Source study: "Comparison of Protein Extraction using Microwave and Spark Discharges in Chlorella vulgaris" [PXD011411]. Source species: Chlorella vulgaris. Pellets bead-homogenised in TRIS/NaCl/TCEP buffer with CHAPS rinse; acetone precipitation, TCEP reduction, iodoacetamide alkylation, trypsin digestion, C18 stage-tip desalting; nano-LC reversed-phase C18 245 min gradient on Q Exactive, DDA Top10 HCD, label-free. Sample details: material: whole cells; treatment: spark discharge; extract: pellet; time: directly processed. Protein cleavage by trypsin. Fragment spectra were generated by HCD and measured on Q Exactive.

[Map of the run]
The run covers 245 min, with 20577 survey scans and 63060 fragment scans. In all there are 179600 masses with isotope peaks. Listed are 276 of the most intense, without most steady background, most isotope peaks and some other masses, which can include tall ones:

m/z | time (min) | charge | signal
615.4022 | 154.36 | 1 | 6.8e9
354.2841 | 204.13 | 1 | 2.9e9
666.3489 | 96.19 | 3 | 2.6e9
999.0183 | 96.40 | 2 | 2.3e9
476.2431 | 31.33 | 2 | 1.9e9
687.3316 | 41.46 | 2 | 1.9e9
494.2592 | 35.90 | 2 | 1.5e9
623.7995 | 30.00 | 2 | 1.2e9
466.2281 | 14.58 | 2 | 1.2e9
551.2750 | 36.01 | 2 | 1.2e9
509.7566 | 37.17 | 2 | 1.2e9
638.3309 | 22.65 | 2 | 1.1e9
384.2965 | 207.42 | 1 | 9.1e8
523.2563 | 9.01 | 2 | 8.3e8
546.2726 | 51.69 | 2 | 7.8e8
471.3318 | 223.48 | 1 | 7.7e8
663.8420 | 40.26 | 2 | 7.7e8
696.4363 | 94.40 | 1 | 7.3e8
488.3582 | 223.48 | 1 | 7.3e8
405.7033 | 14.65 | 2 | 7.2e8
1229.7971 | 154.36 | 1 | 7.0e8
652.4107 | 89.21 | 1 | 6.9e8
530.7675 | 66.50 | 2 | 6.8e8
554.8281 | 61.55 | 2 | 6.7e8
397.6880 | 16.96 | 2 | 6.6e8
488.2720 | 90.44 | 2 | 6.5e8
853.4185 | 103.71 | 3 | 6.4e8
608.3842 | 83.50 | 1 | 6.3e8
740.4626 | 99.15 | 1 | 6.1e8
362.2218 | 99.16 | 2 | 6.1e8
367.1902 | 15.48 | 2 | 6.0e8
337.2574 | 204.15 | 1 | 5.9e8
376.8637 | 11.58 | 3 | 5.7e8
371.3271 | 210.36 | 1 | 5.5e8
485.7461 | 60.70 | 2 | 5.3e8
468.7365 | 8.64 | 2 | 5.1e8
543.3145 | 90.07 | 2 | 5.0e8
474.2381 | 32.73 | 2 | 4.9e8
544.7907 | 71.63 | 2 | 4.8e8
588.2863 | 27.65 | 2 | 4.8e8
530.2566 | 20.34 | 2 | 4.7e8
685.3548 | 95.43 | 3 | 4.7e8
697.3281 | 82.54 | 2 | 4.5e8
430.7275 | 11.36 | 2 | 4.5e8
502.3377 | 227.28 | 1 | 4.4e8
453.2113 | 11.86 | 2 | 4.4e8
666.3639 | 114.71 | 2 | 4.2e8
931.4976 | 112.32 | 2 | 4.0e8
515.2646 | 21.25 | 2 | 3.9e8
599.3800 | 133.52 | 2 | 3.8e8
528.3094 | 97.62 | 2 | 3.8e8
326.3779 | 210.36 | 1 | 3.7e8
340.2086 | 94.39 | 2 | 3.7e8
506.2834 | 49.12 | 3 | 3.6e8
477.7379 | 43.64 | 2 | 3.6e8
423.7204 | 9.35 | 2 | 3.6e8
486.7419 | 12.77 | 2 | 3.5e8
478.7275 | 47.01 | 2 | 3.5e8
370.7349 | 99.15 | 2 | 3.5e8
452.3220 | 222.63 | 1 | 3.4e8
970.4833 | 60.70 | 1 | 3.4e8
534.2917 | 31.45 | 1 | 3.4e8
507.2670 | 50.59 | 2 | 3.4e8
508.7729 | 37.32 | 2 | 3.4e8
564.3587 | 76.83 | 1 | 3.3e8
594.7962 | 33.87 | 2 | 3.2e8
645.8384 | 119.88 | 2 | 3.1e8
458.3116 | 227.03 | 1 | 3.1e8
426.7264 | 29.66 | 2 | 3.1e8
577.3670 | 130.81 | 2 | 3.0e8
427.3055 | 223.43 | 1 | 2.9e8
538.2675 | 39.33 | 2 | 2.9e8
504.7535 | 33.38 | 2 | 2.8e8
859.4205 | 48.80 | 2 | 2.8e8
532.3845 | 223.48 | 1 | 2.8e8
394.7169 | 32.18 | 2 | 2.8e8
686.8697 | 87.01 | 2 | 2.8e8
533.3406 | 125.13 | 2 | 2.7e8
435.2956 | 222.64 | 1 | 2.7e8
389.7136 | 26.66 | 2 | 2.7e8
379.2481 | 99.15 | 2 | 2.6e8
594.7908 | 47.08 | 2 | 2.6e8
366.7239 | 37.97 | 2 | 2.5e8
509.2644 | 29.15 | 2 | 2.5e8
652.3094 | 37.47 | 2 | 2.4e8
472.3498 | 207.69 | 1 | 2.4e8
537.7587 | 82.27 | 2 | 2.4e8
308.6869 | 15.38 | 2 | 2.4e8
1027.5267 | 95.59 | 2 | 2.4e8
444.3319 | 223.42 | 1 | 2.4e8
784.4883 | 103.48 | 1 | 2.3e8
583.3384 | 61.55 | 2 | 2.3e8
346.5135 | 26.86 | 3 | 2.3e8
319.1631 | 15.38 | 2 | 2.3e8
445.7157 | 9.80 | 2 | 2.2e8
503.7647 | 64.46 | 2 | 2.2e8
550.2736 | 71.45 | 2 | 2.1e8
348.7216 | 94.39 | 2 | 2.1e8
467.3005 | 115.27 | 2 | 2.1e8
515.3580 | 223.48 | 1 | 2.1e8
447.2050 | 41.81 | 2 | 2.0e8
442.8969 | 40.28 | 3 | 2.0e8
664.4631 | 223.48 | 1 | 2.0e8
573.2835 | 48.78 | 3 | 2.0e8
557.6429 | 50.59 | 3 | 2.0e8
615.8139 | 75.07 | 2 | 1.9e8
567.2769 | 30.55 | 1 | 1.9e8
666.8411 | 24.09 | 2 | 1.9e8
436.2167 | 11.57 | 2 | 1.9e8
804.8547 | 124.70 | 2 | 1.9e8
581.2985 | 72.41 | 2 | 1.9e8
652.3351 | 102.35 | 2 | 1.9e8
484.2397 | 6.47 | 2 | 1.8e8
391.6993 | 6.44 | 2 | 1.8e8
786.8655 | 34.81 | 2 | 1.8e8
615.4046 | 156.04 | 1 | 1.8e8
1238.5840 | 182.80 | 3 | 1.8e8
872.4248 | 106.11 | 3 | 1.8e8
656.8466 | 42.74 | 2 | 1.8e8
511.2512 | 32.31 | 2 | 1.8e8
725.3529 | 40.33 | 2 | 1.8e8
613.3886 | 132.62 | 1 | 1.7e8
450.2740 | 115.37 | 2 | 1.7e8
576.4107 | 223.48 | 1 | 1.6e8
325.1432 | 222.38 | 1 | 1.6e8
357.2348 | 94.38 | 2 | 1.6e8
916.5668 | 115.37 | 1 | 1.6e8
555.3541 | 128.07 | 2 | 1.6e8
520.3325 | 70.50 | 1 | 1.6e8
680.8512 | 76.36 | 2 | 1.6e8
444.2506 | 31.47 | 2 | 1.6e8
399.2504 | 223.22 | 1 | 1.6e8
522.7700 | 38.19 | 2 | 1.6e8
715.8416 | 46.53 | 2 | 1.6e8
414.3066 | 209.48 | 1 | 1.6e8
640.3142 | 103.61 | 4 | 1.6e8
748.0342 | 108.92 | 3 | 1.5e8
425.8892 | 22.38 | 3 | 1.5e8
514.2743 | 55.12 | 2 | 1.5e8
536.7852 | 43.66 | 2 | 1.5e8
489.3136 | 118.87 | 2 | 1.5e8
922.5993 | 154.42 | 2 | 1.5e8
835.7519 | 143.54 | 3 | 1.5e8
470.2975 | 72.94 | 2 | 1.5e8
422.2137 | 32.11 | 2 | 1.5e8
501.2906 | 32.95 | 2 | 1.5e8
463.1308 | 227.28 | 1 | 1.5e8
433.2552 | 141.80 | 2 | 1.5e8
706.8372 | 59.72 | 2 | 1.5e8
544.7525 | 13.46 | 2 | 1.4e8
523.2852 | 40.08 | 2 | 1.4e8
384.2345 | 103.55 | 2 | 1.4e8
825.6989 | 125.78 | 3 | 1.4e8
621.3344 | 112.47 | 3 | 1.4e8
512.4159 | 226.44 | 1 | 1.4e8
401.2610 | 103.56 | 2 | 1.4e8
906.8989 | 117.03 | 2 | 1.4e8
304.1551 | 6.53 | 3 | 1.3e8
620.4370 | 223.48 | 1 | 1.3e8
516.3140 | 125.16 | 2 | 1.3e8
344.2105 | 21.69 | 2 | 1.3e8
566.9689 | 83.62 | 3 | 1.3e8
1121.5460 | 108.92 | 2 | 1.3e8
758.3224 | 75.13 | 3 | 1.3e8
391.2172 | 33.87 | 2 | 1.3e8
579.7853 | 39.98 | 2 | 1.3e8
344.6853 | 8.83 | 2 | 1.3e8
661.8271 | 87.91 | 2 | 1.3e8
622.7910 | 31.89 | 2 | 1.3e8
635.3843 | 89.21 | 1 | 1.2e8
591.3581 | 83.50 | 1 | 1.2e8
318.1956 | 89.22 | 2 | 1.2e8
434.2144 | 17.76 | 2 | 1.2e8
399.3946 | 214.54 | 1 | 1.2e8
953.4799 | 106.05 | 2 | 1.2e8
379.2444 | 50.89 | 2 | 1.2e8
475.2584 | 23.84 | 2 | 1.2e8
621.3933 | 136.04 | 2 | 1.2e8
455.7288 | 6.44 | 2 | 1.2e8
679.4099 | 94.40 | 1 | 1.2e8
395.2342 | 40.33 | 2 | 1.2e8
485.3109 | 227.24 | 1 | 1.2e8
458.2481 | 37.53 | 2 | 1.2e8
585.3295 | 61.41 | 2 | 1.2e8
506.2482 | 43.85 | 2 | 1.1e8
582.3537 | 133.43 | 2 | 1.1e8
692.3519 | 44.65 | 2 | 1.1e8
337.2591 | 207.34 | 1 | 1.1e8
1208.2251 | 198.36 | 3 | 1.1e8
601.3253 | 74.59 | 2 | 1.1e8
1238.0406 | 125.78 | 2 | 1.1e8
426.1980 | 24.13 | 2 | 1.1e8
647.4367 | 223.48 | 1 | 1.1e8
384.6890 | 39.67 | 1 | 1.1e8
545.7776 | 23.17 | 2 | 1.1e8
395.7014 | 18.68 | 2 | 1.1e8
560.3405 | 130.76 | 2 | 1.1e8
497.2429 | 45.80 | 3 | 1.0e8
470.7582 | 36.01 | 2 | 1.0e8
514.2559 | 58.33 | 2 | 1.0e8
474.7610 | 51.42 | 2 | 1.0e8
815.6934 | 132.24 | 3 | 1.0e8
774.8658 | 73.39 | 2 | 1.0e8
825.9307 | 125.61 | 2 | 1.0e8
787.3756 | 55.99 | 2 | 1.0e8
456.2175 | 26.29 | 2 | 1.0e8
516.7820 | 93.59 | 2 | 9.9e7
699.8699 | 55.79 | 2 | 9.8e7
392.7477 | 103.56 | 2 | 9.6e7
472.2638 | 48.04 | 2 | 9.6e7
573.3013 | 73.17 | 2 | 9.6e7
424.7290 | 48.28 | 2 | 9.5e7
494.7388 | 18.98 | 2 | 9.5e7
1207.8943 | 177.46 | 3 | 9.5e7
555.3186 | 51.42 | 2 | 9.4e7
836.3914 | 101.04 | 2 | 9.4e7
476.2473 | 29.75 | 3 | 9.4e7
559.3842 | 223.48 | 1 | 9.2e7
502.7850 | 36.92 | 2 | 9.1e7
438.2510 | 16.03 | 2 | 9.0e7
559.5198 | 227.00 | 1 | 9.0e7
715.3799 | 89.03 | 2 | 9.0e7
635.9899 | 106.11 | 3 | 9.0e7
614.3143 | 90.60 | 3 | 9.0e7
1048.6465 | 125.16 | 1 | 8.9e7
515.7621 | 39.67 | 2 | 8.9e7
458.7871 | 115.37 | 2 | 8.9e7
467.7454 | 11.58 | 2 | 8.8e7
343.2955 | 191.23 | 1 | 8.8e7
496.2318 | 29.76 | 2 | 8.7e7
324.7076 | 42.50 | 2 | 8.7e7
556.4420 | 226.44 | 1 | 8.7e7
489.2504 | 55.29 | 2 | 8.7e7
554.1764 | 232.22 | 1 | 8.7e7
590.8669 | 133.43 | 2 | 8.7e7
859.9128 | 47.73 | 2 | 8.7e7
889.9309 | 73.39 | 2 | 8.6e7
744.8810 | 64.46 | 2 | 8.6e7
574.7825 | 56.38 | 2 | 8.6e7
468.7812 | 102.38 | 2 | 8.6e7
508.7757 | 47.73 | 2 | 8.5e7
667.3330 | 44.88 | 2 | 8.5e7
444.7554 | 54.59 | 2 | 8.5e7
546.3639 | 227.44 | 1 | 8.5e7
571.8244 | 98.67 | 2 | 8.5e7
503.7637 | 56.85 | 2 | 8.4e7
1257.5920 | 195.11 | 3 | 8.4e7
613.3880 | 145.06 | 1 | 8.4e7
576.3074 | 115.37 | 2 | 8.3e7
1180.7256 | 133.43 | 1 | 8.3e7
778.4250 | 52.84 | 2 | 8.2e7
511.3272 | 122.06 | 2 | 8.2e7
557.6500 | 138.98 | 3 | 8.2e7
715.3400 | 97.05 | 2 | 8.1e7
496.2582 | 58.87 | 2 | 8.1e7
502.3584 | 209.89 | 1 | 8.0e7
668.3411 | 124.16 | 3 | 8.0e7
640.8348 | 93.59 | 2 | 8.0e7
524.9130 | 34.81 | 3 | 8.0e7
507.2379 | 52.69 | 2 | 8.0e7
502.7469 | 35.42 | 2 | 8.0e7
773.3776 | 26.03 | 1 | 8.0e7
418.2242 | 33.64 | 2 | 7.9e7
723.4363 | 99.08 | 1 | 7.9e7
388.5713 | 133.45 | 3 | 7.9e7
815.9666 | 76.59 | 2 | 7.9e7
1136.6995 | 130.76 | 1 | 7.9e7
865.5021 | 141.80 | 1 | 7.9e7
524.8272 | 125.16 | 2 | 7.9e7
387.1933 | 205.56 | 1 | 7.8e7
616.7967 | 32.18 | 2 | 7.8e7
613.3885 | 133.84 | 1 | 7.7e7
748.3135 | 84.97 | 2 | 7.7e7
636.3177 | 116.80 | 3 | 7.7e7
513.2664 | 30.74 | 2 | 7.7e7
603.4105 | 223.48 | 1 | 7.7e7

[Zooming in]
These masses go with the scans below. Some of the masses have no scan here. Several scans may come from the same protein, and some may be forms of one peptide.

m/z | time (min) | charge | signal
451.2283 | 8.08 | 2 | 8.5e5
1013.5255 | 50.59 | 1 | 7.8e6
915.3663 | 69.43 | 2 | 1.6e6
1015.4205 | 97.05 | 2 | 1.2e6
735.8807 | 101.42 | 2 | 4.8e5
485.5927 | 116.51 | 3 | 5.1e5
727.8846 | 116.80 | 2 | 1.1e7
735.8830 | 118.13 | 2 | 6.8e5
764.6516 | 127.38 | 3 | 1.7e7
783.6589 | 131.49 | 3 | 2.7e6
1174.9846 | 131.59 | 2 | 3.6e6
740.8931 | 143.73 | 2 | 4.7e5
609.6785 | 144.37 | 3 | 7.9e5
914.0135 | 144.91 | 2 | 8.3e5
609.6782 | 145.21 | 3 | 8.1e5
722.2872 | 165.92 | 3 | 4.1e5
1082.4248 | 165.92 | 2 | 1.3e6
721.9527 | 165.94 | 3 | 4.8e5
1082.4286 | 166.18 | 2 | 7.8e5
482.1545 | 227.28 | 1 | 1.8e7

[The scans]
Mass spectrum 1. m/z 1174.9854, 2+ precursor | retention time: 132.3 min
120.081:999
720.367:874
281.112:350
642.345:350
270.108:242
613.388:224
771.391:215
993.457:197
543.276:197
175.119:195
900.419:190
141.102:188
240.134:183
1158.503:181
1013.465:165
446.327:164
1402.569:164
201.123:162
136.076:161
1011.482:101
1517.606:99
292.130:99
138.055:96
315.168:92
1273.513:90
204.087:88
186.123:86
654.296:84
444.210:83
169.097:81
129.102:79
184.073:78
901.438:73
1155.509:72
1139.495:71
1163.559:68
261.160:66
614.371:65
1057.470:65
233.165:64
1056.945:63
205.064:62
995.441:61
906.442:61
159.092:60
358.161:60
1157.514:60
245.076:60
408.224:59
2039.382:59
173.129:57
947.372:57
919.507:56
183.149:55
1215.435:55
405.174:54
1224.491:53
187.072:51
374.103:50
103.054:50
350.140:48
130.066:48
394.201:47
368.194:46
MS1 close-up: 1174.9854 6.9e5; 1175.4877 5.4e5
Best match: [+57.0215]-KEEVVEEEEDEDM[+15.9949]GFSLFD
ID confidence: 90%
Also possible: none close
Annotation: 120.08 immonium F | 186.12 b1+ | 281.11 y2+ | 292.13 int. GFS | 315.17 b2+ | 358.16 int. EEV | 394.20 y3+ | 444.21 b3+ | 543.28 b4+ | 642.35 b5+ | 771.39 b6+ | 900.42 b7+ | 947.37 y8+ | 1011.48 b8-H2O+ | 1158.50 b9+ | 1402.57 b11+ | 1517.61 b12+

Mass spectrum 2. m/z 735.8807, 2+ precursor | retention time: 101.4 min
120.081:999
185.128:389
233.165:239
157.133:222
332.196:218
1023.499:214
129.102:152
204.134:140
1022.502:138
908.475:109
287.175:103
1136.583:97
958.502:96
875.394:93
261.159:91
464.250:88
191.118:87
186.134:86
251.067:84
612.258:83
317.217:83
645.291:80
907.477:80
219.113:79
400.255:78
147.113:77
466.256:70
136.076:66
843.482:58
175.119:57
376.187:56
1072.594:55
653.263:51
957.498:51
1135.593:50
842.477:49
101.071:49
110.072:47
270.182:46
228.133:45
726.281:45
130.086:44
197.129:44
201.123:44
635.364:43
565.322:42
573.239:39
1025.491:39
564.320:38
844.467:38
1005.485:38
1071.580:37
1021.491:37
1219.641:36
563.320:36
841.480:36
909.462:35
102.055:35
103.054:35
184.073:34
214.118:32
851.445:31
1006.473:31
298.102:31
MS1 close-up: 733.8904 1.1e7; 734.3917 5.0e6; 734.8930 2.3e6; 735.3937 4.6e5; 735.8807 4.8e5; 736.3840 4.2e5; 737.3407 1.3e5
Best match: VGLLNVPDW[+15.9949]ADAGK
ID confidence: 25%
Also possible: none close
Annotation: 129.10 a2+ | 130.09 y1-NH3+ | 147.11 y1+ | 204.13 y2+ | 270.18 b3+ | 645.29 y6-H2O+ | 875.39 y8+

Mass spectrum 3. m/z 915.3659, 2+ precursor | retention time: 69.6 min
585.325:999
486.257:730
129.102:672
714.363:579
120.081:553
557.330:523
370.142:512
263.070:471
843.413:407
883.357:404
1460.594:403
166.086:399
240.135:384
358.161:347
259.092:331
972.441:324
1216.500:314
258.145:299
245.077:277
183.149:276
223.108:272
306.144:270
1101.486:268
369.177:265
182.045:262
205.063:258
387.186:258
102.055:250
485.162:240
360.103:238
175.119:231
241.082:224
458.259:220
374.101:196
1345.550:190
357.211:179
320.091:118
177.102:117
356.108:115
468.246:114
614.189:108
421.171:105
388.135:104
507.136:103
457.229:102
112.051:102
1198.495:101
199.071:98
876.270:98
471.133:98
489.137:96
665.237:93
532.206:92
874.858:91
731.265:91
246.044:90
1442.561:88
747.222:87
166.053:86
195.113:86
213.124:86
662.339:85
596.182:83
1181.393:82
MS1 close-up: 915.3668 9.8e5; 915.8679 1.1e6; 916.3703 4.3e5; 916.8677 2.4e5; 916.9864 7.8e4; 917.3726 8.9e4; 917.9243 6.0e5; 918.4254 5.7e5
Best match: KEEVVEEEEDEDM[+15.9949]GF
ID confidence: 99%
Also possible: none close
Annotation: 102.06 immonium E | 120.08 immonium F | 166.09 y1+ | 205.06 int. M[+15.9949]G | 223.11 y2+ | 240.14 b2-H2O+ | 241.08 int. EE-H2O | 245.08 int. ED | 258.15 b2+ | 259.09 int. EE | 263.07 int. DM[+15.9949] | 306.14 y3-CH4SO+ | 320.09 int. DM[+15.9949]G | 358.16 int. EEV | 360.10 int. DED | 369.18 b3-H2O+ | 370.14 y3+ | 387.19 b3+ | 388.14 int. EEE | 421.17 y4-CH4SO+ | 457.23 int. EEVV | 458.26 a4+ | 468.25 b4-H2O+ | 485.16 y4+ | 486.26 b4+ | 507.14 int. DEDM[+15.9949] | 557.33 a5+ | 585.33 b5+ | 665.24 y6-CH4SO+ | 714.36 b6+ | 843.41 b7+ | 972.44 b8+ | 1101.49 b9+ | 1198.50 b10-H2O+ | 1216.50 b10+ | 1345.55 b11+ | 1442.56 b12-H2O+ | 1460.59 b12+

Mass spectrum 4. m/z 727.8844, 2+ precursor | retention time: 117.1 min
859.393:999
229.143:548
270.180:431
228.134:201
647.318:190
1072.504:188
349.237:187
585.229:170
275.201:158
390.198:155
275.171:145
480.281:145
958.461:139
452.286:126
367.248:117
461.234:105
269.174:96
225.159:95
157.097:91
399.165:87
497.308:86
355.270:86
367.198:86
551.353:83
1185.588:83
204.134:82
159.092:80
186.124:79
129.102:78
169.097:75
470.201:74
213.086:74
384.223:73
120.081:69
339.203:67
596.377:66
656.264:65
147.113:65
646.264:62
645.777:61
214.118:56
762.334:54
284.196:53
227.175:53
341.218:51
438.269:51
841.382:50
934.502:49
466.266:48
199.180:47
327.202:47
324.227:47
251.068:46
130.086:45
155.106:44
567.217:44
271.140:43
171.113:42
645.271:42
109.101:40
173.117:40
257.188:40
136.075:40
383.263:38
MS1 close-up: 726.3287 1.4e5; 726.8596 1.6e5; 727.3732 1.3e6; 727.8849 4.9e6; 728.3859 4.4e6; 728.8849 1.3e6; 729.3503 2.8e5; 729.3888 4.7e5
Best match: VGLLNVPDWADAGK
ID confidence: 99%
Also possible: none close
Annotation: 129.10 a2+ | 130.09 y1-NH3+ | 147.11 y1+ | 157.10 b2+ | 159.09 immonium W | 171.11 int. GL | 186.12 y2-H2O+ | 199.18 int. LL-CO | 204.13 y2+ | 213.09 int. PD | 214.12 int. NV | 227.18 int. LL | 228.13 int. LN | 270.18 b3+ | 275.17 y3+ | 284.20 int. GLL | 327.20 int. LNV | 341.22 int. LLN | 355.27 a4+ | 383.26 b4+ | 390.20 y4+ | 399.17 int. PDW | 461.23 y5+ | 470.20 int. PDWA | 480.28 b5-NH3+ | 497.31 b5+ | 585.23 int. PDWAD | 596.38 b6+ | 647.32 y6+ | 656.26 int. PDWADA | 762.33 y7+ | 841.38 y8-H2O+ | 859.39 y8+ | 958.46 y9+ | 1072.50 y10+ | 1185.59 y11+

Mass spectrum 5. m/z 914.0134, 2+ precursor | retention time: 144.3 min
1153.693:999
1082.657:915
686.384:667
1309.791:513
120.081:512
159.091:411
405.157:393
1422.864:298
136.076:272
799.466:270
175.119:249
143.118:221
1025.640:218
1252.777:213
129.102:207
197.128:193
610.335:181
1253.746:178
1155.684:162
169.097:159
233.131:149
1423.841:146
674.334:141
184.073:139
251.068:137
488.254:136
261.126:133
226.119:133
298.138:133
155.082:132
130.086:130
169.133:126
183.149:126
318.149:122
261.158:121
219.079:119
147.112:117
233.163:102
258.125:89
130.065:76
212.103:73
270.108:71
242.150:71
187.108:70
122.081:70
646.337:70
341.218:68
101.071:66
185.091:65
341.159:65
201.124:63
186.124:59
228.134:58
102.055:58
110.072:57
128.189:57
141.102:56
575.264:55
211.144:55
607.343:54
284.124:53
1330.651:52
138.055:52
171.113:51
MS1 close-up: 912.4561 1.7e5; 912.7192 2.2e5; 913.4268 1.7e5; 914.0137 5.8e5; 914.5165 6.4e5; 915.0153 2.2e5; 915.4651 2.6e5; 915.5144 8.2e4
Best match: WAM[+15.9949]LGVAGIIIPAELTR
ID confidence: 99%
Also possible: none close
Annotation: 102.06 immonium E | 141.10 int. PA-CO | 143.12 int. LG-CO | 159.09 immonium W | 169.10 int. PA | 171.11 int. LG | 175.12 y1+ | 183.15 int. IP-CO | 211.14 int. IP | 219.08 int. AM[+15.9949] | 228.13 int. GVA | 233.13 int. M[+15.9949]L-CO | 242.15 int. AGI | 258.13 b2+ | 261.13 int. M[+15.9949]L | 298.14 int. PAE | 318.15 int. M[+15.9949]LG | 341.16 b3-CH4SO+ | 341.22 int. LGVA | 405.16 b3+ | 575.26 b5+ | 610.34 b6-CH4SO+ | 646.34 a6+ | 674.33 b6+ | 686.38 y6+ | 799.47 y7+ | 1025.64 y9+ | 1082.66 y10+ | 1153.69 y11+ | 1252.78 y12+ | 1309.79 y13+ | 1422.86 y14+

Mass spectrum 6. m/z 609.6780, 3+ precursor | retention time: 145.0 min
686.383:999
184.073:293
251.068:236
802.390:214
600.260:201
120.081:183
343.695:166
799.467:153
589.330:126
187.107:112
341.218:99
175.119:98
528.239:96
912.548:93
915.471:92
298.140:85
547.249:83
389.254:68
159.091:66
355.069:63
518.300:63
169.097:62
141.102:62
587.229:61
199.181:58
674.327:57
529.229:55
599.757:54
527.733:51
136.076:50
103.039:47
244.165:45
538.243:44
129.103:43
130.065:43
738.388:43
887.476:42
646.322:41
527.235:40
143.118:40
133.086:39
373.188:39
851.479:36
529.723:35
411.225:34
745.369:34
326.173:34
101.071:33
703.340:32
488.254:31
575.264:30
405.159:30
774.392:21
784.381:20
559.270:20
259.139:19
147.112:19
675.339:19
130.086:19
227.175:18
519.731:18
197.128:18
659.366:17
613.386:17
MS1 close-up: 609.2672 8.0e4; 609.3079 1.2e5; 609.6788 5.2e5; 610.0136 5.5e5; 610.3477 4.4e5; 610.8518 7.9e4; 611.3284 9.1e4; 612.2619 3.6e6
Same neutral mass as scan 5, at another charge. Shared peaks include that scan's b3+, b5+, b6+, y1+, y6+ and y7+.
Best match: WAM[+15.9949]LGVAGIIIPAELTR
ID confidence: 98%
Also possible: none close
Annotation: 141.10 int. PA-CO | 159.09 immonium W | 169.10 int. PA | 175.12 y1+ | 199.18 int. II-CO | 227.18 int. II | 259.14 y2-NH3+ | 298.14 int. PAE | 341.22 int. LGVA | 343.70 y6++ | 389.25 y3+ | 405.16 b3+ | 411.23 int. IPAE | 575.26 b5+ | 589.33 y5+ | 674.33 b6+ | 686.38 y6+ | 738.39 b8-CH4SO+ | 745.37 b7+ | 774.39 a8+ | 784.38 b8-H2O+ | 799.47 y7+ | 802.39 b8+ | 851.48 b9-CH4SO+ | 887.48 a9+ | 912.55 y8+ | 915.47 b9+

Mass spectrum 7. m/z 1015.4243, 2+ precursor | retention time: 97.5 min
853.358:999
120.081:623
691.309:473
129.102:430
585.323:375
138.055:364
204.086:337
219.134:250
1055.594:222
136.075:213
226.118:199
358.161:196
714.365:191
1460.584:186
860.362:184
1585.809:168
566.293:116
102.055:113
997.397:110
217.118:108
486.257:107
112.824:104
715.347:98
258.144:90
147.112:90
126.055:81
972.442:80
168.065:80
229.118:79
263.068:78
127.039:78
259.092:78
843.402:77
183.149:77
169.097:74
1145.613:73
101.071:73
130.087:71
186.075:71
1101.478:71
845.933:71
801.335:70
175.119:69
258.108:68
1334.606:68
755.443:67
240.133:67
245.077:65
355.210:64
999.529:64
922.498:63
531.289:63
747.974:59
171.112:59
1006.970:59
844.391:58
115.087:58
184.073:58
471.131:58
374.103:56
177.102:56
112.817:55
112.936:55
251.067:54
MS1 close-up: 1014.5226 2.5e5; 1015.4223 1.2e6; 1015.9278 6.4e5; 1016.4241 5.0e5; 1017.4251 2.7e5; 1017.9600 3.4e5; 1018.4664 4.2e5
Relative to scan 3, this peptide measures about 200.12 Da heavier. Shared peaks include scan 3's b2+, b4+, b5+, b6+, b7+, b8+, b9+ and b12+.
Best match: KEEVVEEEEDEDM[+15.9949]GFSL
ID confidence: 99%
Also possible: none close
Annotation: 102.06 immonium E | 120.08 immonium F | 219.13 y2+ | 240.13 b2-H2O+ | 258.14 b2+ | 358.16 int. EEV | 486.26 b4+ | 585.32 b5+ | 714.37 b6+ | 843.40 b7+ | 972.44 b8+ | 1101.48 b9+ | 1460.58 b12+

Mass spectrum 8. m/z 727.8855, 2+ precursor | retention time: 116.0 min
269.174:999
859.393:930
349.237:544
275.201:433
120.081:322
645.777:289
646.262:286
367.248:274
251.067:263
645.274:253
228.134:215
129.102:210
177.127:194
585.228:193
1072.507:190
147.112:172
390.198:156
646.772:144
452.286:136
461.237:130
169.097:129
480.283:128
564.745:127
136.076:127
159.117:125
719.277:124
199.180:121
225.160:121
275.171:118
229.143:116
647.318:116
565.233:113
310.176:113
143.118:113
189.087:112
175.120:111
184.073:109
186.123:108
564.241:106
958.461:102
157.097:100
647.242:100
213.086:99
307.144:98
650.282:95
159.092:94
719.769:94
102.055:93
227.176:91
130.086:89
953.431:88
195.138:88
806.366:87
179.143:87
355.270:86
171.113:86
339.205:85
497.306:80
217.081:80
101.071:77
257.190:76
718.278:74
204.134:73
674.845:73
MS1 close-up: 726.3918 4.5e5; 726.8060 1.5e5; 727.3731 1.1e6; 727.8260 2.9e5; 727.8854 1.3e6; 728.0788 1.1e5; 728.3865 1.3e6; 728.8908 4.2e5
The same precursor as scan 4. The peaks in common include scan 4's y2+, y3+, y4+, y5+, y6+, y8+, y9+ and y10+.
Best match: VGLLNVPDWADAGK
ID confidence: 99%
Also possible: none close
Annotation: 129.10 a2+ | 130.09 y1-NH3+ | 147.11 y1+ | 157.10 b2+ | 159.09 immonium W | 186.12 y2-H2O+ | 204.13 y2+ | 275.17 y3+ | 390.20 y4+ | 461.24 y5+ | 480.28 b5-NH3+ | 497.31 b5+ | 585.23 int. PDWAD | 647.32 y6+ | 859.39 y8+ | 958.46 y9+ | 1072.51 y10+

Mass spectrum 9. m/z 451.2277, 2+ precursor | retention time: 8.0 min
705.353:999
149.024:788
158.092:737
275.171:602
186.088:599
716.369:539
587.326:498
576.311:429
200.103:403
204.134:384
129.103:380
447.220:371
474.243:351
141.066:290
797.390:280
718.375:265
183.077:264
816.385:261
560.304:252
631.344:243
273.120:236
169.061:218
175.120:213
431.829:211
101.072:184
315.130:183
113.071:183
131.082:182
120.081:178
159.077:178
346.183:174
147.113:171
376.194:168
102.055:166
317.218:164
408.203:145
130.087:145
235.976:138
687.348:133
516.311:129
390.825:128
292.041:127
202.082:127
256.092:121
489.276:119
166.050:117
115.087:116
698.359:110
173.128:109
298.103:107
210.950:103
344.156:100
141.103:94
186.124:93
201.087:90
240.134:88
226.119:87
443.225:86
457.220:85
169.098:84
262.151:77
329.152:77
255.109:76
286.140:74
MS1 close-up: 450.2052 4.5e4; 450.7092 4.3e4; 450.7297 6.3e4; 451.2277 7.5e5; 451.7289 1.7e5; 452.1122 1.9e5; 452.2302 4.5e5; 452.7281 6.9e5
Best match: NAELQNGR
ID confidence: 99%
Also possible: none close
Annotation: 101.07 immonium Q | 102.06 immonium E | 158.09 a2+ | 169.06 b2-NH3+ | 175.12 y1+ | 186.09 b2+ | 298.10 b3-NH3+ | 315.13 b3+ | 346.18 y3+ | 457.22 y4-NH3+ | 474.24 y4+ | 587.33 y5+ | 698.36 y6-H2O+ | 716.37 y6+

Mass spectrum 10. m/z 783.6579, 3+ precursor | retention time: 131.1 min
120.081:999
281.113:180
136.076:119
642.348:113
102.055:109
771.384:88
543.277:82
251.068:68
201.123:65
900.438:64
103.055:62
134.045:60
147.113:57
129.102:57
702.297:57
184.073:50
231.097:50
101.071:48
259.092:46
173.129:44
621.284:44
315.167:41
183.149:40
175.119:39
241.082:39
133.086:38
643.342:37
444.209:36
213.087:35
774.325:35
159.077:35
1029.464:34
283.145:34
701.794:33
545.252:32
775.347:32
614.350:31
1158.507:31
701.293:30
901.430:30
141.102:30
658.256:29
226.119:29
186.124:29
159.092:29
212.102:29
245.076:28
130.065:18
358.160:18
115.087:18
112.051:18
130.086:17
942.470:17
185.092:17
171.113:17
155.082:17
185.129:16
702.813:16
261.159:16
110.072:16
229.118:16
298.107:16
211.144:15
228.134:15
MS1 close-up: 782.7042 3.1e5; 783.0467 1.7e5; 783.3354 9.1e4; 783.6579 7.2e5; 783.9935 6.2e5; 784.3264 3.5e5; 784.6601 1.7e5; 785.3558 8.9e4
Same neutral mass as scan 1, at another charge. Recurring here: that scan's b2+, b3+, b4+, b5+, b6+, b7+, b9+ and y2+.
Best match: [+57.0215]-KEEVVEEEEDEDM[+15.9949]GFSLFD
ID confidence: 80%
Also possible: KE[+57.0215]EVVEEEEDEDM[+15.9949]GFSLFD (5%)
Annotation (first sequence): 102.06 immonium E | 120.08 immonium F | 134.05 y1+ | 173.13 int. SL-CO | 186.12 b1+ | 201.12 int. SL | 229.12 int. EV | 231.10 int. EE-CO | 241.08 int. EE-H2O | 245.08 int. ED | 259.09 int. EE | 261.16 int. LF | 281.11 y2+ | 315.17 b2+ | 358.16 int. EEV | 444.21 b3+ | 543.28 b4+ | 614.35 a5+ | 642.35 b5+ | 701.79 b11++ | 771.38 b6+ | 900.44 b7+ | 1029.46 b8+ | 1158.51 b9+

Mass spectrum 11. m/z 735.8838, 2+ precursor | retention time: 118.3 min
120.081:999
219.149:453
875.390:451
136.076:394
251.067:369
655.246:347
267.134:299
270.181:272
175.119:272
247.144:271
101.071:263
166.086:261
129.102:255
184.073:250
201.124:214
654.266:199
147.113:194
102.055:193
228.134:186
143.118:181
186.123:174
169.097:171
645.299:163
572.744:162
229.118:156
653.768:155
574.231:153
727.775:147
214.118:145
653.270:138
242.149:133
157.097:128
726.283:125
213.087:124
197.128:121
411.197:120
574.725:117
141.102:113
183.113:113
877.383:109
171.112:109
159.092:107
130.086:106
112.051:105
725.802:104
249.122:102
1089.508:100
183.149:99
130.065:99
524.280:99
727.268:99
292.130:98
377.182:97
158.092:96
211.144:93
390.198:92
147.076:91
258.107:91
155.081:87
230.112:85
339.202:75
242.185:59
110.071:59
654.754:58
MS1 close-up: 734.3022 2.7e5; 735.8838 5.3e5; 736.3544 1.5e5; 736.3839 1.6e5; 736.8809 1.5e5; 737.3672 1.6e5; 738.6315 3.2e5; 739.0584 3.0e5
Best match: VGLLNVPDW[+15.9949]ADAGK
ID confidence: 35%
Also possible: none close
Annotation: 129.10 a2+ | 130.09 y1-NH3+ | 147.11 y1+ | 157.10 b2+ | 159.09 immonium W | 186.12 y2-H2O+ | 242.19 a3+ | 270.18 b3+ | 390.20 y4+ | 645.30 y6-H2O+ | 875.39 y8+

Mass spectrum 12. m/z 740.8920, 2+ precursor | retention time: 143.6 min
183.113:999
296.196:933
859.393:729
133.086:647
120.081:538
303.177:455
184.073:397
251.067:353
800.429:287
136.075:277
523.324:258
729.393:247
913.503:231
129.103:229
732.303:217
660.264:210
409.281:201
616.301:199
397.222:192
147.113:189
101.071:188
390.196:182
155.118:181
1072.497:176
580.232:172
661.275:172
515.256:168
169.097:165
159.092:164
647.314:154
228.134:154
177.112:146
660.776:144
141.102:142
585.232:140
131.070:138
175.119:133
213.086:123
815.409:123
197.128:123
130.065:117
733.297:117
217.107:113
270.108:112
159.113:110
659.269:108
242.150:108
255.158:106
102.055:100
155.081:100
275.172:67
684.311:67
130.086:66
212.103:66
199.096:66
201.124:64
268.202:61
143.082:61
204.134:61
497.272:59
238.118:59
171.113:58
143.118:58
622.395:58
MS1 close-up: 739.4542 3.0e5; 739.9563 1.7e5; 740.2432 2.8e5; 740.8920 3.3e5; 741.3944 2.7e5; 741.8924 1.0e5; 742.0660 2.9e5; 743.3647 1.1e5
Relative to scan 8, the neutral mass is about 26.01 Da heavier. The peaks in common include that scan's y1+, y2+, y3+, y4+, y6+, y8+ and y10+. Moved by the same mass: that scan's b2+ to 183.11, b5+ to 523.32.
Best match: [+26.0157]-VGLLNVPDWADAGK
ID confidence: 90%
Also possible: none close
Annotation: 129.10 y1-H2O+ | 130.09 y1-NH3+ | 147.11 y1+ | 155.12 a2+ | 159.09 immonium W | 183.11 b2+ | 204.13 y2+ | 268.20 a3+ | 275.17 y3+ | 296.20 b3+ | 390.20 y4+ | 409.28 b4+ | 523.32 b5+ | 585.23 int. PDWAD | 622.40 b6+ | 647.31 y6+ | 859.39 y8+ | 1072.50 y10+

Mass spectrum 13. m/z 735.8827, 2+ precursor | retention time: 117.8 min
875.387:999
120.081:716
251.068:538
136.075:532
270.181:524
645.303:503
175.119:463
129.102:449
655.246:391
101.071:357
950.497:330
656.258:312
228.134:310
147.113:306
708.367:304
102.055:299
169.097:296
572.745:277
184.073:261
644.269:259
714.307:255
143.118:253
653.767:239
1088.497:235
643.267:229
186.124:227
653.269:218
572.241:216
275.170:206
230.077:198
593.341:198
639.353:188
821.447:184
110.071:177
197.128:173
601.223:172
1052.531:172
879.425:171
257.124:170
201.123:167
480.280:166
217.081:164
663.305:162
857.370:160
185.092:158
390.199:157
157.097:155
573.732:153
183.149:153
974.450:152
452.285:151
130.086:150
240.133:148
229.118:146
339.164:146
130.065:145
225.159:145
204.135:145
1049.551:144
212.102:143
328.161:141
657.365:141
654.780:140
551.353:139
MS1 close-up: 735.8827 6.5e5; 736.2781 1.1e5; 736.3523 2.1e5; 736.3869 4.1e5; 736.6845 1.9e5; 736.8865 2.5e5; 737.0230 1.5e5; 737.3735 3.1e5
Relative to scan 8, the neutral mass is about 15.99 Da heavier. The peaks in common include scan 8's b2+, y1+, y2+, y3+ and y4+. Shifted by that mass: that scan's y6+ to 663.31, y8+ to 875.39, y9+ to 974.45, y10+ to 1088.50.
Best match: VGLLNVPDW[+15.9949]ADAGK
ID confidence: 75%
Also possible: none close
Annotation: 129.10 a2+ | 130.09 y1-NH3+ | 147.11 y1+ | 157.10 b2+ | 186.12 y2-H2O+ | 204.14 y2+ | 270.18 b3+ | 275.17 y3+ | 390.20 y4+ | 480.28 b5-NH3+ | 601.22 int. PDW[+15.9949]AD | 645.30 y6-H2O+ | 663.31 y6+ | 857.37 y8-H2O+ | 875.39 y8+ | 974.45 y9+ | 1088.50 y10+

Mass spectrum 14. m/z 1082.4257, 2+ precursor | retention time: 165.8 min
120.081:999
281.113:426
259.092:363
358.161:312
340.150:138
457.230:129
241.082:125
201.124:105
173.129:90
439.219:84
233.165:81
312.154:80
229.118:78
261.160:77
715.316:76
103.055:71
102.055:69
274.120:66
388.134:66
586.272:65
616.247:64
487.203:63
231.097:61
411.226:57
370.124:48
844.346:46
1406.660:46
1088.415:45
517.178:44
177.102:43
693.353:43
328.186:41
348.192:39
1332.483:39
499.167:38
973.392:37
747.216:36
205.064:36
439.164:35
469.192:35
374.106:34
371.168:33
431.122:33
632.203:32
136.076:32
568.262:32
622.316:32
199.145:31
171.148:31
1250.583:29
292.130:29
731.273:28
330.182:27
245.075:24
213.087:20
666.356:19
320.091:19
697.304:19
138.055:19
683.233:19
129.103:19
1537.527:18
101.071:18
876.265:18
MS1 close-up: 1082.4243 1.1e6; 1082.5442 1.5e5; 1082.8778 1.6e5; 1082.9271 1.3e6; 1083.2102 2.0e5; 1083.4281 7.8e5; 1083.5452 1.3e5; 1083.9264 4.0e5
Against scan 1, the neutral mass is about 185.12 Da lighter. The peaks in common include scan 1's y2+. Shifted by that mass: that scan's b3+ to 259.09 (b2+ here), b4+ to 358.16 (b3+ here), b5+ to 457.23 (b4+ here), b6+ to 586.27 (b5+ here), b7+ to 715.32 (b6+ here).
Best match: EEVVEEEEDEDM[+15.9949]GFSLFD
ID confidence: 99%
Also possible: none close
Annotation: 102.06 a1+ | 120.08 immonium F | 171.15 int. VV-CO | 173.13 int. SL-CO | 199.15 int. VV | 201.12 int. SL | 205.06 int. M[+15.9949]G | 229.12 int. EV | 231.10 a2+ | 233.17 int. LF-CO | 241.08 b2-H2O+ | 245.08 int. ED | 259.09 b2+ | 261.16 int. LF | 274.12 int. GFS-H2O | 281.11 y2+ | 292.13 int. GFS | 320.09 int. DM[+15.9949]G | 328.19 int. EVV | 330.18 int. FSL-H2O | 340.15 b3-H2O+ | 348.19 int. FSL | 358.16 b3+ | 370.12 int. EEE-H2O | 388.13 int. EEE | 439.16 int. M[+15.9949]GFS | 439.22 b4-H2O+ | 457.23 b4+ | 487.20 int. VEEE | 517.18 int. EEEE | 568.26 b5-H2O+ | 586.27 b5+ | 697.30 b6-H2O+ | 715.32 b6+ | 844.35 b7+ | 973.39 b8+ | 1088.42 b9+ | 1332.48 b11+

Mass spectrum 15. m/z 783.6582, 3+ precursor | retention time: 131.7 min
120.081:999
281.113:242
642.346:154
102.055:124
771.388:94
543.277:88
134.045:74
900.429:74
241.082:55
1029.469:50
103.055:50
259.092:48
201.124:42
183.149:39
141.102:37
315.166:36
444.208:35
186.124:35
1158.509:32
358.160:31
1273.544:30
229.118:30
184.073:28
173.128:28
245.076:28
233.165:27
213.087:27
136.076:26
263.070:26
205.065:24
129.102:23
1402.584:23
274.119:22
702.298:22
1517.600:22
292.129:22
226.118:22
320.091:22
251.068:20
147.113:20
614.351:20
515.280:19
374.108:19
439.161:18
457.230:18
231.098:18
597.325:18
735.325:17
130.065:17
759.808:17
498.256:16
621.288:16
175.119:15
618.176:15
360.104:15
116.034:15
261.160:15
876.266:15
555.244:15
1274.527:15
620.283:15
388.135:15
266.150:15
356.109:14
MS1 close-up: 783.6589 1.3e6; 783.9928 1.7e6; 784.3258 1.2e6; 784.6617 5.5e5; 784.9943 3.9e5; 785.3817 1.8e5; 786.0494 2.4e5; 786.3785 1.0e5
The same neutral mass as scan 1, in a different charge state. Shared peaks include that scan's b4+, b5+, b6+, b7+, b9+, b11+, b12+ and y2+.
Best match: [+57.0215]-KEEVVEEEEDEDM[+15.9949]GFSLFD
ID confidence: 80%
Also possible: KE[+57.0215]EVVEEEEDEDM[+15.9949]GFSLFD (5%)
Annotation (first sequence): 102.06 immonium E | 116.03 y1-H2O+ | 120.08 immonium F | 134.05 y1+ | 173.13 int. SL-CO | 186.12 b1+ | 201.12 int. SL | 205.07 int. M[+15.9949]G | 229.12 int. EV | 231.10 int. EE-CO | 233.17 int. LF-CO | 241.08 int. EE-H2O | 245.08 int. ED | 259.09 int. EE | 261.16 int. LF | 263.07 int. DM[+15.9949] | 274.12 int. GFS-H2O | 281.11 y2+ | 292.13 int. GFS | 315.17 b2+ | 320.09 int. DM[+15.9949]G | 358.16 int. EEV | 360.10 int. DED | 388.14 int. EEE | 439.16 int. M[+15.9949]GFS | 444.21 b3+ | 457.23 int. EEVV | 515.28 a4+ | 543.28 b4+ | 614.35 a5+ | 642.35 b5+ | 771.39 b6+ | 900.43 b7+ | 1029.47 b8+ | 1158.51 b9+ | 1273.54 b10+ | 1402.58 b11+ | 1517.60 b12+

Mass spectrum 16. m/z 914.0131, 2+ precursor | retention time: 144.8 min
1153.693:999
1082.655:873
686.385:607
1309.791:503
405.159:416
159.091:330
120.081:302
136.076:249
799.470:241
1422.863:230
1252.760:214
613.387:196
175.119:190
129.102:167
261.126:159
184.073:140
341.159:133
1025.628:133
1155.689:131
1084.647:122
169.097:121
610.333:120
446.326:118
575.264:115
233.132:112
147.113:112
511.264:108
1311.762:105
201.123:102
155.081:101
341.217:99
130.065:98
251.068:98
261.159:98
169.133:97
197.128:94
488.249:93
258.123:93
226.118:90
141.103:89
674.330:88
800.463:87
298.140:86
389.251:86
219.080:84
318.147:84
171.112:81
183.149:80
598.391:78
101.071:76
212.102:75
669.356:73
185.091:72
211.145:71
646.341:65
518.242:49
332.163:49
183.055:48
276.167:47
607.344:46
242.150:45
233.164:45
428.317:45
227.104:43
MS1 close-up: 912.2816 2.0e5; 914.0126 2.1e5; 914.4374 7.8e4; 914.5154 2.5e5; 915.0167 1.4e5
The same neutral mass as scan 6, in a different charge state and at about the same time. The peaks in common include that scan's b3+, b5+, b6+, y1+, y3+, y6+ and y7+.
Best match: WAM[+15.9949]LGVAGIIIPAELTR
ID confidence: 99%
Also possible: none close
Annotation: 141.10 int. PA-CO | 159.09 immonium W | 169.10 int. PA | 171.11 int. LG | 175.12 y1+ | 183.15 int. IP-CO | 211.15 int. IP | 219.08 int. AM[+15.9949] | 233.13 int. M[+15.9949]L-CO | 242.15 int. AGI | 258.12 b2+ | 261.13 int. M[+15.9949]L | 276.17 y2+ | 298.14 int. PAE | 318.15 int. M[+15.9949]LG | 332.16 int. AM[+15.9949]L | 341.16 b3-CH4SO+ | 341.22 int. LGVA | 389.25 y3+ | 405.16 b3+ | 511.26 b5-CH4SO+ | 518.24 b4+ | 575.26 b5+ | 610.33 b6-CH4SO+ | 646.34 a6+ | 669.36 y6-NH3+ | 674.33 b6+ | 686.39 y6+ | 799.47 y7+ | 1025.63 y9+ | 1082.66 y10+ | 1153.69 y11+ | 1252.76 y12+ | 1309.79 y13+ | 1422.86 y14+

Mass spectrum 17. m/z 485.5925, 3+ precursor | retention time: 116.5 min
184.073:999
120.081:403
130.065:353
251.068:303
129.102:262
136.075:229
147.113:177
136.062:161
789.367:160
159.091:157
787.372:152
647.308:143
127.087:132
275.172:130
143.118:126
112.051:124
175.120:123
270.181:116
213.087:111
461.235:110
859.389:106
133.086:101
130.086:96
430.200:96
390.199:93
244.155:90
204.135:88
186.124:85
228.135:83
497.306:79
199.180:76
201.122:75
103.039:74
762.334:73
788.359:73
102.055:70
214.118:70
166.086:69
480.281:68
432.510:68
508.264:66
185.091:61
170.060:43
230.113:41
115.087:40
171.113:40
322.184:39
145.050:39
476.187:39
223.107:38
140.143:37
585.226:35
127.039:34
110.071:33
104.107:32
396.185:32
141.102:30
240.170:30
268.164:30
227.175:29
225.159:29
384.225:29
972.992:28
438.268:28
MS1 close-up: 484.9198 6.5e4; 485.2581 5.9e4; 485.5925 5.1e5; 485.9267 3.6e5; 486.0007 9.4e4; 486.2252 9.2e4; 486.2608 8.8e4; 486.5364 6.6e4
The same neutral mass as scan 8, in a different charge state and at about the same time. Shared peaks include that scan's b5+, y1+, y2+, y3+, y4+, y5+, y6+ and y8+.
Best match: VGLLNVPDWADAGK
ID confidence: 99%
Also possible: none close
Annotation: 129.10 a2+ | 130.09 y1-NH3+ | 147.11 y1+ | 159.09 immonium W | 186.12 y2-H2O+ | 204.14 y2+ | 270.18 b3+ | 275.17 y3+ | 390.20 y4+ | 430.20 y8++ | 461.24 y5+ | 480.28 b5-NH3+ | 497.31 b5+ | 585.23 int. PDWAD | 647.31 y6+ | 762.33 y7+ | 859.39 y8+

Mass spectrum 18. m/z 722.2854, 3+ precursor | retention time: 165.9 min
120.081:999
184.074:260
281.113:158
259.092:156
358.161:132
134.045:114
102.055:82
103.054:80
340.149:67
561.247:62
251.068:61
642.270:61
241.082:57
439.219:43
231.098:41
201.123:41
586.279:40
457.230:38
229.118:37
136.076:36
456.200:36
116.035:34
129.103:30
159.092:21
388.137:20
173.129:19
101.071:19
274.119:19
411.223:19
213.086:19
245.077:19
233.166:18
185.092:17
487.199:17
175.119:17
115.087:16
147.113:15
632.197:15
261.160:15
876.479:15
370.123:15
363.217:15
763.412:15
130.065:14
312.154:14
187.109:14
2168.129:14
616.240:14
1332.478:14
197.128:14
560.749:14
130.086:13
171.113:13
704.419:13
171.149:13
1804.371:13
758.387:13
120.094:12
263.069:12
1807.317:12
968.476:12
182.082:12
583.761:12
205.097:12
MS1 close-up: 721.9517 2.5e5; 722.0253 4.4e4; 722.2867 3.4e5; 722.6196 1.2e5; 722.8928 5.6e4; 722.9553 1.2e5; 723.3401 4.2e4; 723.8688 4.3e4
Best match: EEVVEEEEDEDM[+15.9949]GFSLFD picked at isotope +1
ID confidence: 90%
Also possible: none close
Annotation: 102.06 a1+ | 116.04 y1-H2O+ | 120.08 immonium F | 134.05 y1+ | 173.13 int. SL-CO | 201.12 int. SL | 205.10 int. GF | 229.12 int. EV | 231.10 a2+ | 233.17 int. LF-CO | 241.08 b2-H2O+ | 245.08 int. ED | 259.09 b2+ | 261.16 int. LF | 263.07 int. DM[+15.9949] | 281.11 y2+ | 340.15 b3-H2O+ | 358.16 b3+ | 370.12 int. EEE-H2O | 388.14 int. EEE | 439.22 b4-H2O+ | 457.23 b4+ | 586.28 b5+

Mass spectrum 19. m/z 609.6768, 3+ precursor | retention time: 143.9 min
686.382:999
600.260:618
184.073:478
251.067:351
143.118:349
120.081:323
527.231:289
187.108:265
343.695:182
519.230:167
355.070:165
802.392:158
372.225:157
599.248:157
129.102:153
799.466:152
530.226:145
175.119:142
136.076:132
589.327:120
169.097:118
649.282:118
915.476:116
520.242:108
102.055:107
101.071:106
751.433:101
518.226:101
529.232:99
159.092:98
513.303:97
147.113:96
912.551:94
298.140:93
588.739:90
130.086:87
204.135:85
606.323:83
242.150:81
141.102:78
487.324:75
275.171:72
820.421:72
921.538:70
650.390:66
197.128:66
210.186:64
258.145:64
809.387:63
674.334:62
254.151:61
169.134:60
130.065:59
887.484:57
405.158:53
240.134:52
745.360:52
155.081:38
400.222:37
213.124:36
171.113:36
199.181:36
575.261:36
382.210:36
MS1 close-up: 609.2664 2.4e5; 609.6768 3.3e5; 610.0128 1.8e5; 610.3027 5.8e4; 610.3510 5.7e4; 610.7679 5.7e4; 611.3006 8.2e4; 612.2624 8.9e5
Same neutral mass as scan 16, in a different charge state. The peaks in common include scan 16's b3+, b5+, b6+, y1+, y6+ and y7+.
Best match: WAM[+15.9949]LGVAGIIIPAELTR
ID confidence: 98%
Also possible: none close
Annotation: 102.06 immonium E | 159.09 immonium W | 175.12 y1+ | 242.15 int. AGI | 298.14 int. PAE | 343.70 y6++ | 372.23 y3-NH3+ | 405.16 b3+ | 575.26 b5+ | 589.33 y5+ | 674.33 b6+ | 686.38 y6+ | 799.47 y7+ | 802.39 b8+ | 887.48 a9+ | 912.55 y8+ | 915.48 b9+

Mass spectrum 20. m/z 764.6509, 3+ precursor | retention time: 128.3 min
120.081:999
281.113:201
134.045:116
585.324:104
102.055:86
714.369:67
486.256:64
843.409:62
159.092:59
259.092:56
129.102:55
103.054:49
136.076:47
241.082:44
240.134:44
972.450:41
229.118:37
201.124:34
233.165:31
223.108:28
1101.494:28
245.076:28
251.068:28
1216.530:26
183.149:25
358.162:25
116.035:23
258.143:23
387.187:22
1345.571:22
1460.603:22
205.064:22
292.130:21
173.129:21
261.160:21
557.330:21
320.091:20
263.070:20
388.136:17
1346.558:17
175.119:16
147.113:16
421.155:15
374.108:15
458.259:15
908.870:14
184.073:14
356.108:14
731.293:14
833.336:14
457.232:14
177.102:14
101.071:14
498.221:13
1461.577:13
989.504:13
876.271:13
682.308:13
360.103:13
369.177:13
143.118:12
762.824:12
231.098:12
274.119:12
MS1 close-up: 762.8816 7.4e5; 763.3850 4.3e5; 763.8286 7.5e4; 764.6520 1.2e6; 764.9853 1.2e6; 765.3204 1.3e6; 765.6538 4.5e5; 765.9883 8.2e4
Relative to scan 1, the neutral mass is about 57.03 Da lighter. Recurring here: that scan's y2+. Moved by the same mass: scan 1's b2+ to 258.14, b3+ to 387.19, b4+ to 486.26, b5+ to 585.32, b6+ to 714.37.
Best match: KEEVVEEEEDEDM[+15.9949]GFSLFD
ID confidence: 99%
Also possible: none close
Annotation: 102.06 immonium E | 116.04 y1-H2O+ | 120.08 immonium F | 134.05 y1+ | 173.13 int. SL-CO | 201.12 int. SL | 205.06 int. M[+15.9949]G | 229.12 int. EV | 231.10 int. EE-CO | 233.17 int. LF-CO | 240.13 b2-H2O+ | 241.08 int. EE-H2O | 245.08 int. ED | 258.14 b2+ | 259.09 int. EE | 261.16 int. LF | 263.07 int. DM[+15.9949] | 274.12 int. GFS-H2O | 281.11 y2+ | 292.13 int. GFS | 320.09 int. DM[+15.9949]G | 358.16 int. EEV | 360.10 int. DED | 369.18 b3-H2O+ | 387.19 b3+ | 388.14 int. EEE | 457.23 int. EEVV | 458.26 a4+ | 486.26 b4+ | 557.33 a5+ | 585.32 b5+ | 714.37 b6+ | 843.41 b7+ | 972.45 b8+ | 1101.49 b9+ | 1216.53 b10+ | 1345.57 b11+ | 1460.60 b12+

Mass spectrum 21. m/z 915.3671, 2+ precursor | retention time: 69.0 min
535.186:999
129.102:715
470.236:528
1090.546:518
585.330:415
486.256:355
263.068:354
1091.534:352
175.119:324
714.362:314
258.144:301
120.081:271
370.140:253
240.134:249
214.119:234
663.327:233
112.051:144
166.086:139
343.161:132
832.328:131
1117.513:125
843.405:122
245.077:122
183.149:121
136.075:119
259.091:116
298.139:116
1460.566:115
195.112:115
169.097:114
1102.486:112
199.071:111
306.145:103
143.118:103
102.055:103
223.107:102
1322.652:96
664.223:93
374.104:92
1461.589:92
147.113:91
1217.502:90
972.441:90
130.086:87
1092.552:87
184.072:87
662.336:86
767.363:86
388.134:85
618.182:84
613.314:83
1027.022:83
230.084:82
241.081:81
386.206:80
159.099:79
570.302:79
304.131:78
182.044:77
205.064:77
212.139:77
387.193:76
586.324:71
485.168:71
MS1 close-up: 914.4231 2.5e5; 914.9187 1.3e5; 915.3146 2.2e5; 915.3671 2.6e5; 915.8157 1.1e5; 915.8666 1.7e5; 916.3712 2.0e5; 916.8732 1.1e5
The same precursor as scan 3. Recurring here: that scan's b6+, b7+, b8+, b12+, y1+, y2+, y3+ and y4+.
Best match: KEEVVEEEEDEDM[+15.9949]GF
ID confidence: 99%
Also possible: none close
Annotation: 102.06 immonium E | 120.08 immonium F | 166.09 y1+ | 223.11 y2+ | 240.13 b2-H2O+ | 258.14 b2+ | 306.15 y3-CH4SO+ | 370.14 y3+ | 387.19 b3+ | 388.13 int. EEE | 485.17 y4+ | 486.26 b4+ | 585.33 b5+ | 714.36 b6+ | 843.41 b7+ | 972.44 b8+ | 1460.57 b12+

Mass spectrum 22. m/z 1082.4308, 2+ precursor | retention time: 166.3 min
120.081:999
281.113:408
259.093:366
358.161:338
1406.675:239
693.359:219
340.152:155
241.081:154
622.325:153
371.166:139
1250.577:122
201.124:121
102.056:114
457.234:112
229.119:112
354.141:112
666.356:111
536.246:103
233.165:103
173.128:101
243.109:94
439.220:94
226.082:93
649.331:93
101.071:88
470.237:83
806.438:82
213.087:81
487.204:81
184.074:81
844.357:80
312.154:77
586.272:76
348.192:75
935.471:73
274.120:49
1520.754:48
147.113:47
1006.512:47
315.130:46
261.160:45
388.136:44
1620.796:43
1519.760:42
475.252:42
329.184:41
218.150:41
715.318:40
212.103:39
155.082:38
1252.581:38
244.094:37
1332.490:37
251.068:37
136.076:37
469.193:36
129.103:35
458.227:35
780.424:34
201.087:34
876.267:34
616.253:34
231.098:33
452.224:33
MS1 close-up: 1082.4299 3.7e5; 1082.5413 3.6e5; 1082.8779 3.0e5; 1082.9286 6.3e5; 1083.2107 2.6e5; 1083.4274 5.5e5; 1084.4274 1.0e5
Same precursor as scan 14. Shared peaks include that scan's b2+, b3+, b4+, b5+, b6+, b7+, b11+ and y2+.
Best match: EEVVEEEEDEDM[+15.9949]GFSLFD
ID confidence: 80%
Also possible: none close
Annotation: 102.06 a1+ | 120.08 immonium F | 173.13 int. SL-CO | 201.12 int. SL | 229.12 int. EV | 231.10 a2+ | 233.17 int. LF-CO | 241.08 b2-H2O+ | 259.09 b2+ | 261.16 int. LF | 281.11 y2+ | 340.15 b3-H2O+ | 348.19 int. FSL | 358.16 b3+ | 388.14 int. EEE | 439.22 b4-H2O+ | 457.23 b4+ | 487.20 int. VEEE | 586.27 b5+ | 715.32 b6+ | 844.36 b7+ | 1332.49 b11+

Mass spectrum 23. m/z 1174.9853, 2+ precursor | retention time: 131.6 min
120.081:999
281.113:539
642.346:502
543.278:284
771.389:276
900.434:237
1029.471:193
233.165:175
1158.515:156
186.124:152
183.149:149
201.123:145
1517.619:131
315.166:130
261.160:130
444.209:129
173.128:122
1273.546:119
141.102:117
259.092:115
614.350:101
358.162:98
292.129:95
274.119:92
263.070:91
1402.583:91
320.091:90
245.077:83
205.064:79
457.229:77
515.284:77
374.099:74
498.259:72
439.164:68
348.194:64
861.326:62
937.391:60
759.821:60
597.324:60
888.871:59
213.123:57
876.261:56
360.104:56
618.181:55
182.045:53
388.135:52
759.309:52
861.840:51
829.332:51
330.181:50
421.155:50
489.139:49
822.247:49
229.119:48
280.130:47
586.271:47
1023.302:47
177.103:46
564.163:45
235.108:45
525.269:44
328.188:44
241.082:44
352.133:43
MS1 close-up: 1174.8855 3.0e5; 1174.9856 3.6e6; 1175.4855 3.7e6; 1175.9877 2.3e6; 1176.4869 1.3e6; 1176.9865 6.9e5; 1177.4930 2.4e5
The same precursor as scan 1. Recurring here: that scan's b4+, b5+, b6+, b7+, b9+, b11+, b12+ and y2+.
Best match: [+57.0215]-KEEVVEEEEDEDM[+15.9949]GFSLFD
ID confidence: 90%
Also possible: none close
Annotation: 120.08 immonium F | 173.13 int. SL-CO | 186.12 b1+ | 201.12 int. SL | 205.06 int. M[+15.9949]G | 229.12 int. EV | 233.17 int. LF-CO | 235.11 int. FS | 241.08 int. EE-H2O | 245.08 int. ED | 259.09 int. EE | 261.16 int. LF | 263.07 int. DM[+15.9949] | 274.12 int. GFS-H2O | 281.11 y2+ | 292.13 int. GFS | 315.17 b2+ | 320.09 int. DM[+15.9949]G | 328.19 int. EVV | 330.18 int. FSL-H2O | 348.19 int. FSL | 352.13 int. M[+15.9949]GF | 358.16 int. EEV | 360.10 int. DED | 388.14 int. EEE | 439.16 int. M[+15.9949]GFS | 444.21 b3+ | 457.23 int. EEVV | 515.28 a4+ | 525.27 b4-H2O+ | 543.28 b4+ | 614.35 a5+ | 642.35 b5+ | 759.31 b12++ | 771.39 b6+ | 900.43 b7+ | 1029.47 b8+ | 1158.52 b9+ | 1273.55 b10+ | 1402.58 b11+ | 1517.62 b12+

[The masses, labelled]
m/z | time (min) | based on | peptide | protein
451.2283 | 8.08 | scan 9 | NAELQNGR | Chlorophyll a-b binding protein, chloroplastic (A0A9D4TZB8)
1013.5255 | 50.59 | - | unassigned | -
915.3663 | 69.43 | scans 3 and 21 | KEEVVEEEEDEDM[+15.9949]GF | 60S acidic ribosomal protein P2 (A0A9D4TUK1)
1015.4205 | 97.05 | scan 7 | KEEVVEEEEDEDM[+15.9949]GFSL | 60S acidic ribosomal protein P2 (A0A9D4TUK1)
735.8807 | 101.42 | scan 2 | VGLLNVPDW[+15.9949]ADAGK (only a guess) | Chlorophyll a-b binding protein, chloroplastic (A0A9D4TZB8), if the peptide is right
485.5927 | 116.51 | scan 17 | VGLLNVPDWADAGK | Chlorophyll a-b binding protein, chloroplastic (A0A9D4TZB8)
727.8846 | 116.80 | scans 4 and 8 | VGLLNVPDWADAGK | Chlorophyll a-b binding protein, chloroplastic (A0A9D4TZB8)
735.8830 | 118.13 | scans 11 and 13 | VGLLNVPDW[+15.9949]ADAGK (uncertain) | Chlorophyll a-b binding protein, chloroplastic (A0A9D4TZB8), if the peptide is right
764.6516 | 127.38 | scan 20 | KEEVVEEEEDEDM[+15.9949]GFSLFD | 60S acidic ribosomal protein P2 (A0A9D4TUK1)
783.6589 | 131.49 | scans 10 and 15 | [+57.0215]-KEEVVEEEEDEDM[+15.9949]GFSLFD (site uncertain) | 60S acidic ribosomal protein P2 (A0A9D4TUK1)
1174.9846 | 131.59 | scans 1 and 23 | [+57.0215]-KEEVVEEEEDEDM[+15.9949]GFSLFD | 60S acidic ribosomal protein P2 (A0A9D4TUK1)
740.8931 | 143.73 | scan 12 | [+26.0157]-VGLLNVPDWADAGK | Chlorophyll a-b binding protein, chloroplastic (A0A9D4TZB8)
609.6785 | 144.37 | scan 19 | WAM[+15.9949]LGVAGIIIPAELTR | Chlorophyll a-b binding protein, chloroplastic (A0A9D4TZB8)
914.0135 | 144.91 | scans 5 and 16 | WAM[+15.9949]LGVAGIIIPAELTR | Chlorophyll a-b binding protein, chloroplastic (A0A9D4TZB8)
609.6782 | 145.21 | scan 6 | WAM[+15.9949]LGVAGIIIPAELTR | Chlorophyll a-b binding protein, chloroplastic (A0A9D4TZB8)
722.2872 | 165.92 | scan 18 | EEVVEEEEDEDM[+15.9949]GFSLFD picked at isotope +1 | 60S acidic ribosomal protein P2 (A0A9D4TUK1)
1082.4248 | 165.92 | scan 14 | EEVVEEEEDEDM[+15.9949]GFSLFD | 60S acidic ribosomal protein P2 (A0A9D4TUK1)
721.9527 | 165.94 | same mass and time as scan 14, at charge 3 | EEVVEEEEDEDM[+15.9949]GFSLFD | 60S acidic ribosomal protein P2 (A0A9D4TUK1)
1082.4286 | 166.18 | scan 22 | EEVVEEEEDEDM[+15.9949]GFSLFD (uncertain) | 60S acidic ribosomal protein P2 (A0A9D4TUK1), if the peptide is right
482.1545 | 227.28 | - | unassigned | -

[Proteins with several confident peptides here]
- Scans 1, 3, 7, 10, 14, 15, 18, 20, 21 and 23: 4 peptides of 60S acidic ribosomal protein P2 (D9Q98_003054, A0A9D4TUK1). These scans cover residues 92-110 of its 110 residues. Scan 22 may belong here too.
- Scans 4, 5, 6, 8, 9, 12, 16, 17 and 19: 3 peptides of Chlorophyll a-b binding protein, chloroplastic (D9Q98_001028, A0A9D4TZB8). These scans cover residues 73-111 of its 249 residues. Scans 2, 11 and 13 may belong here too.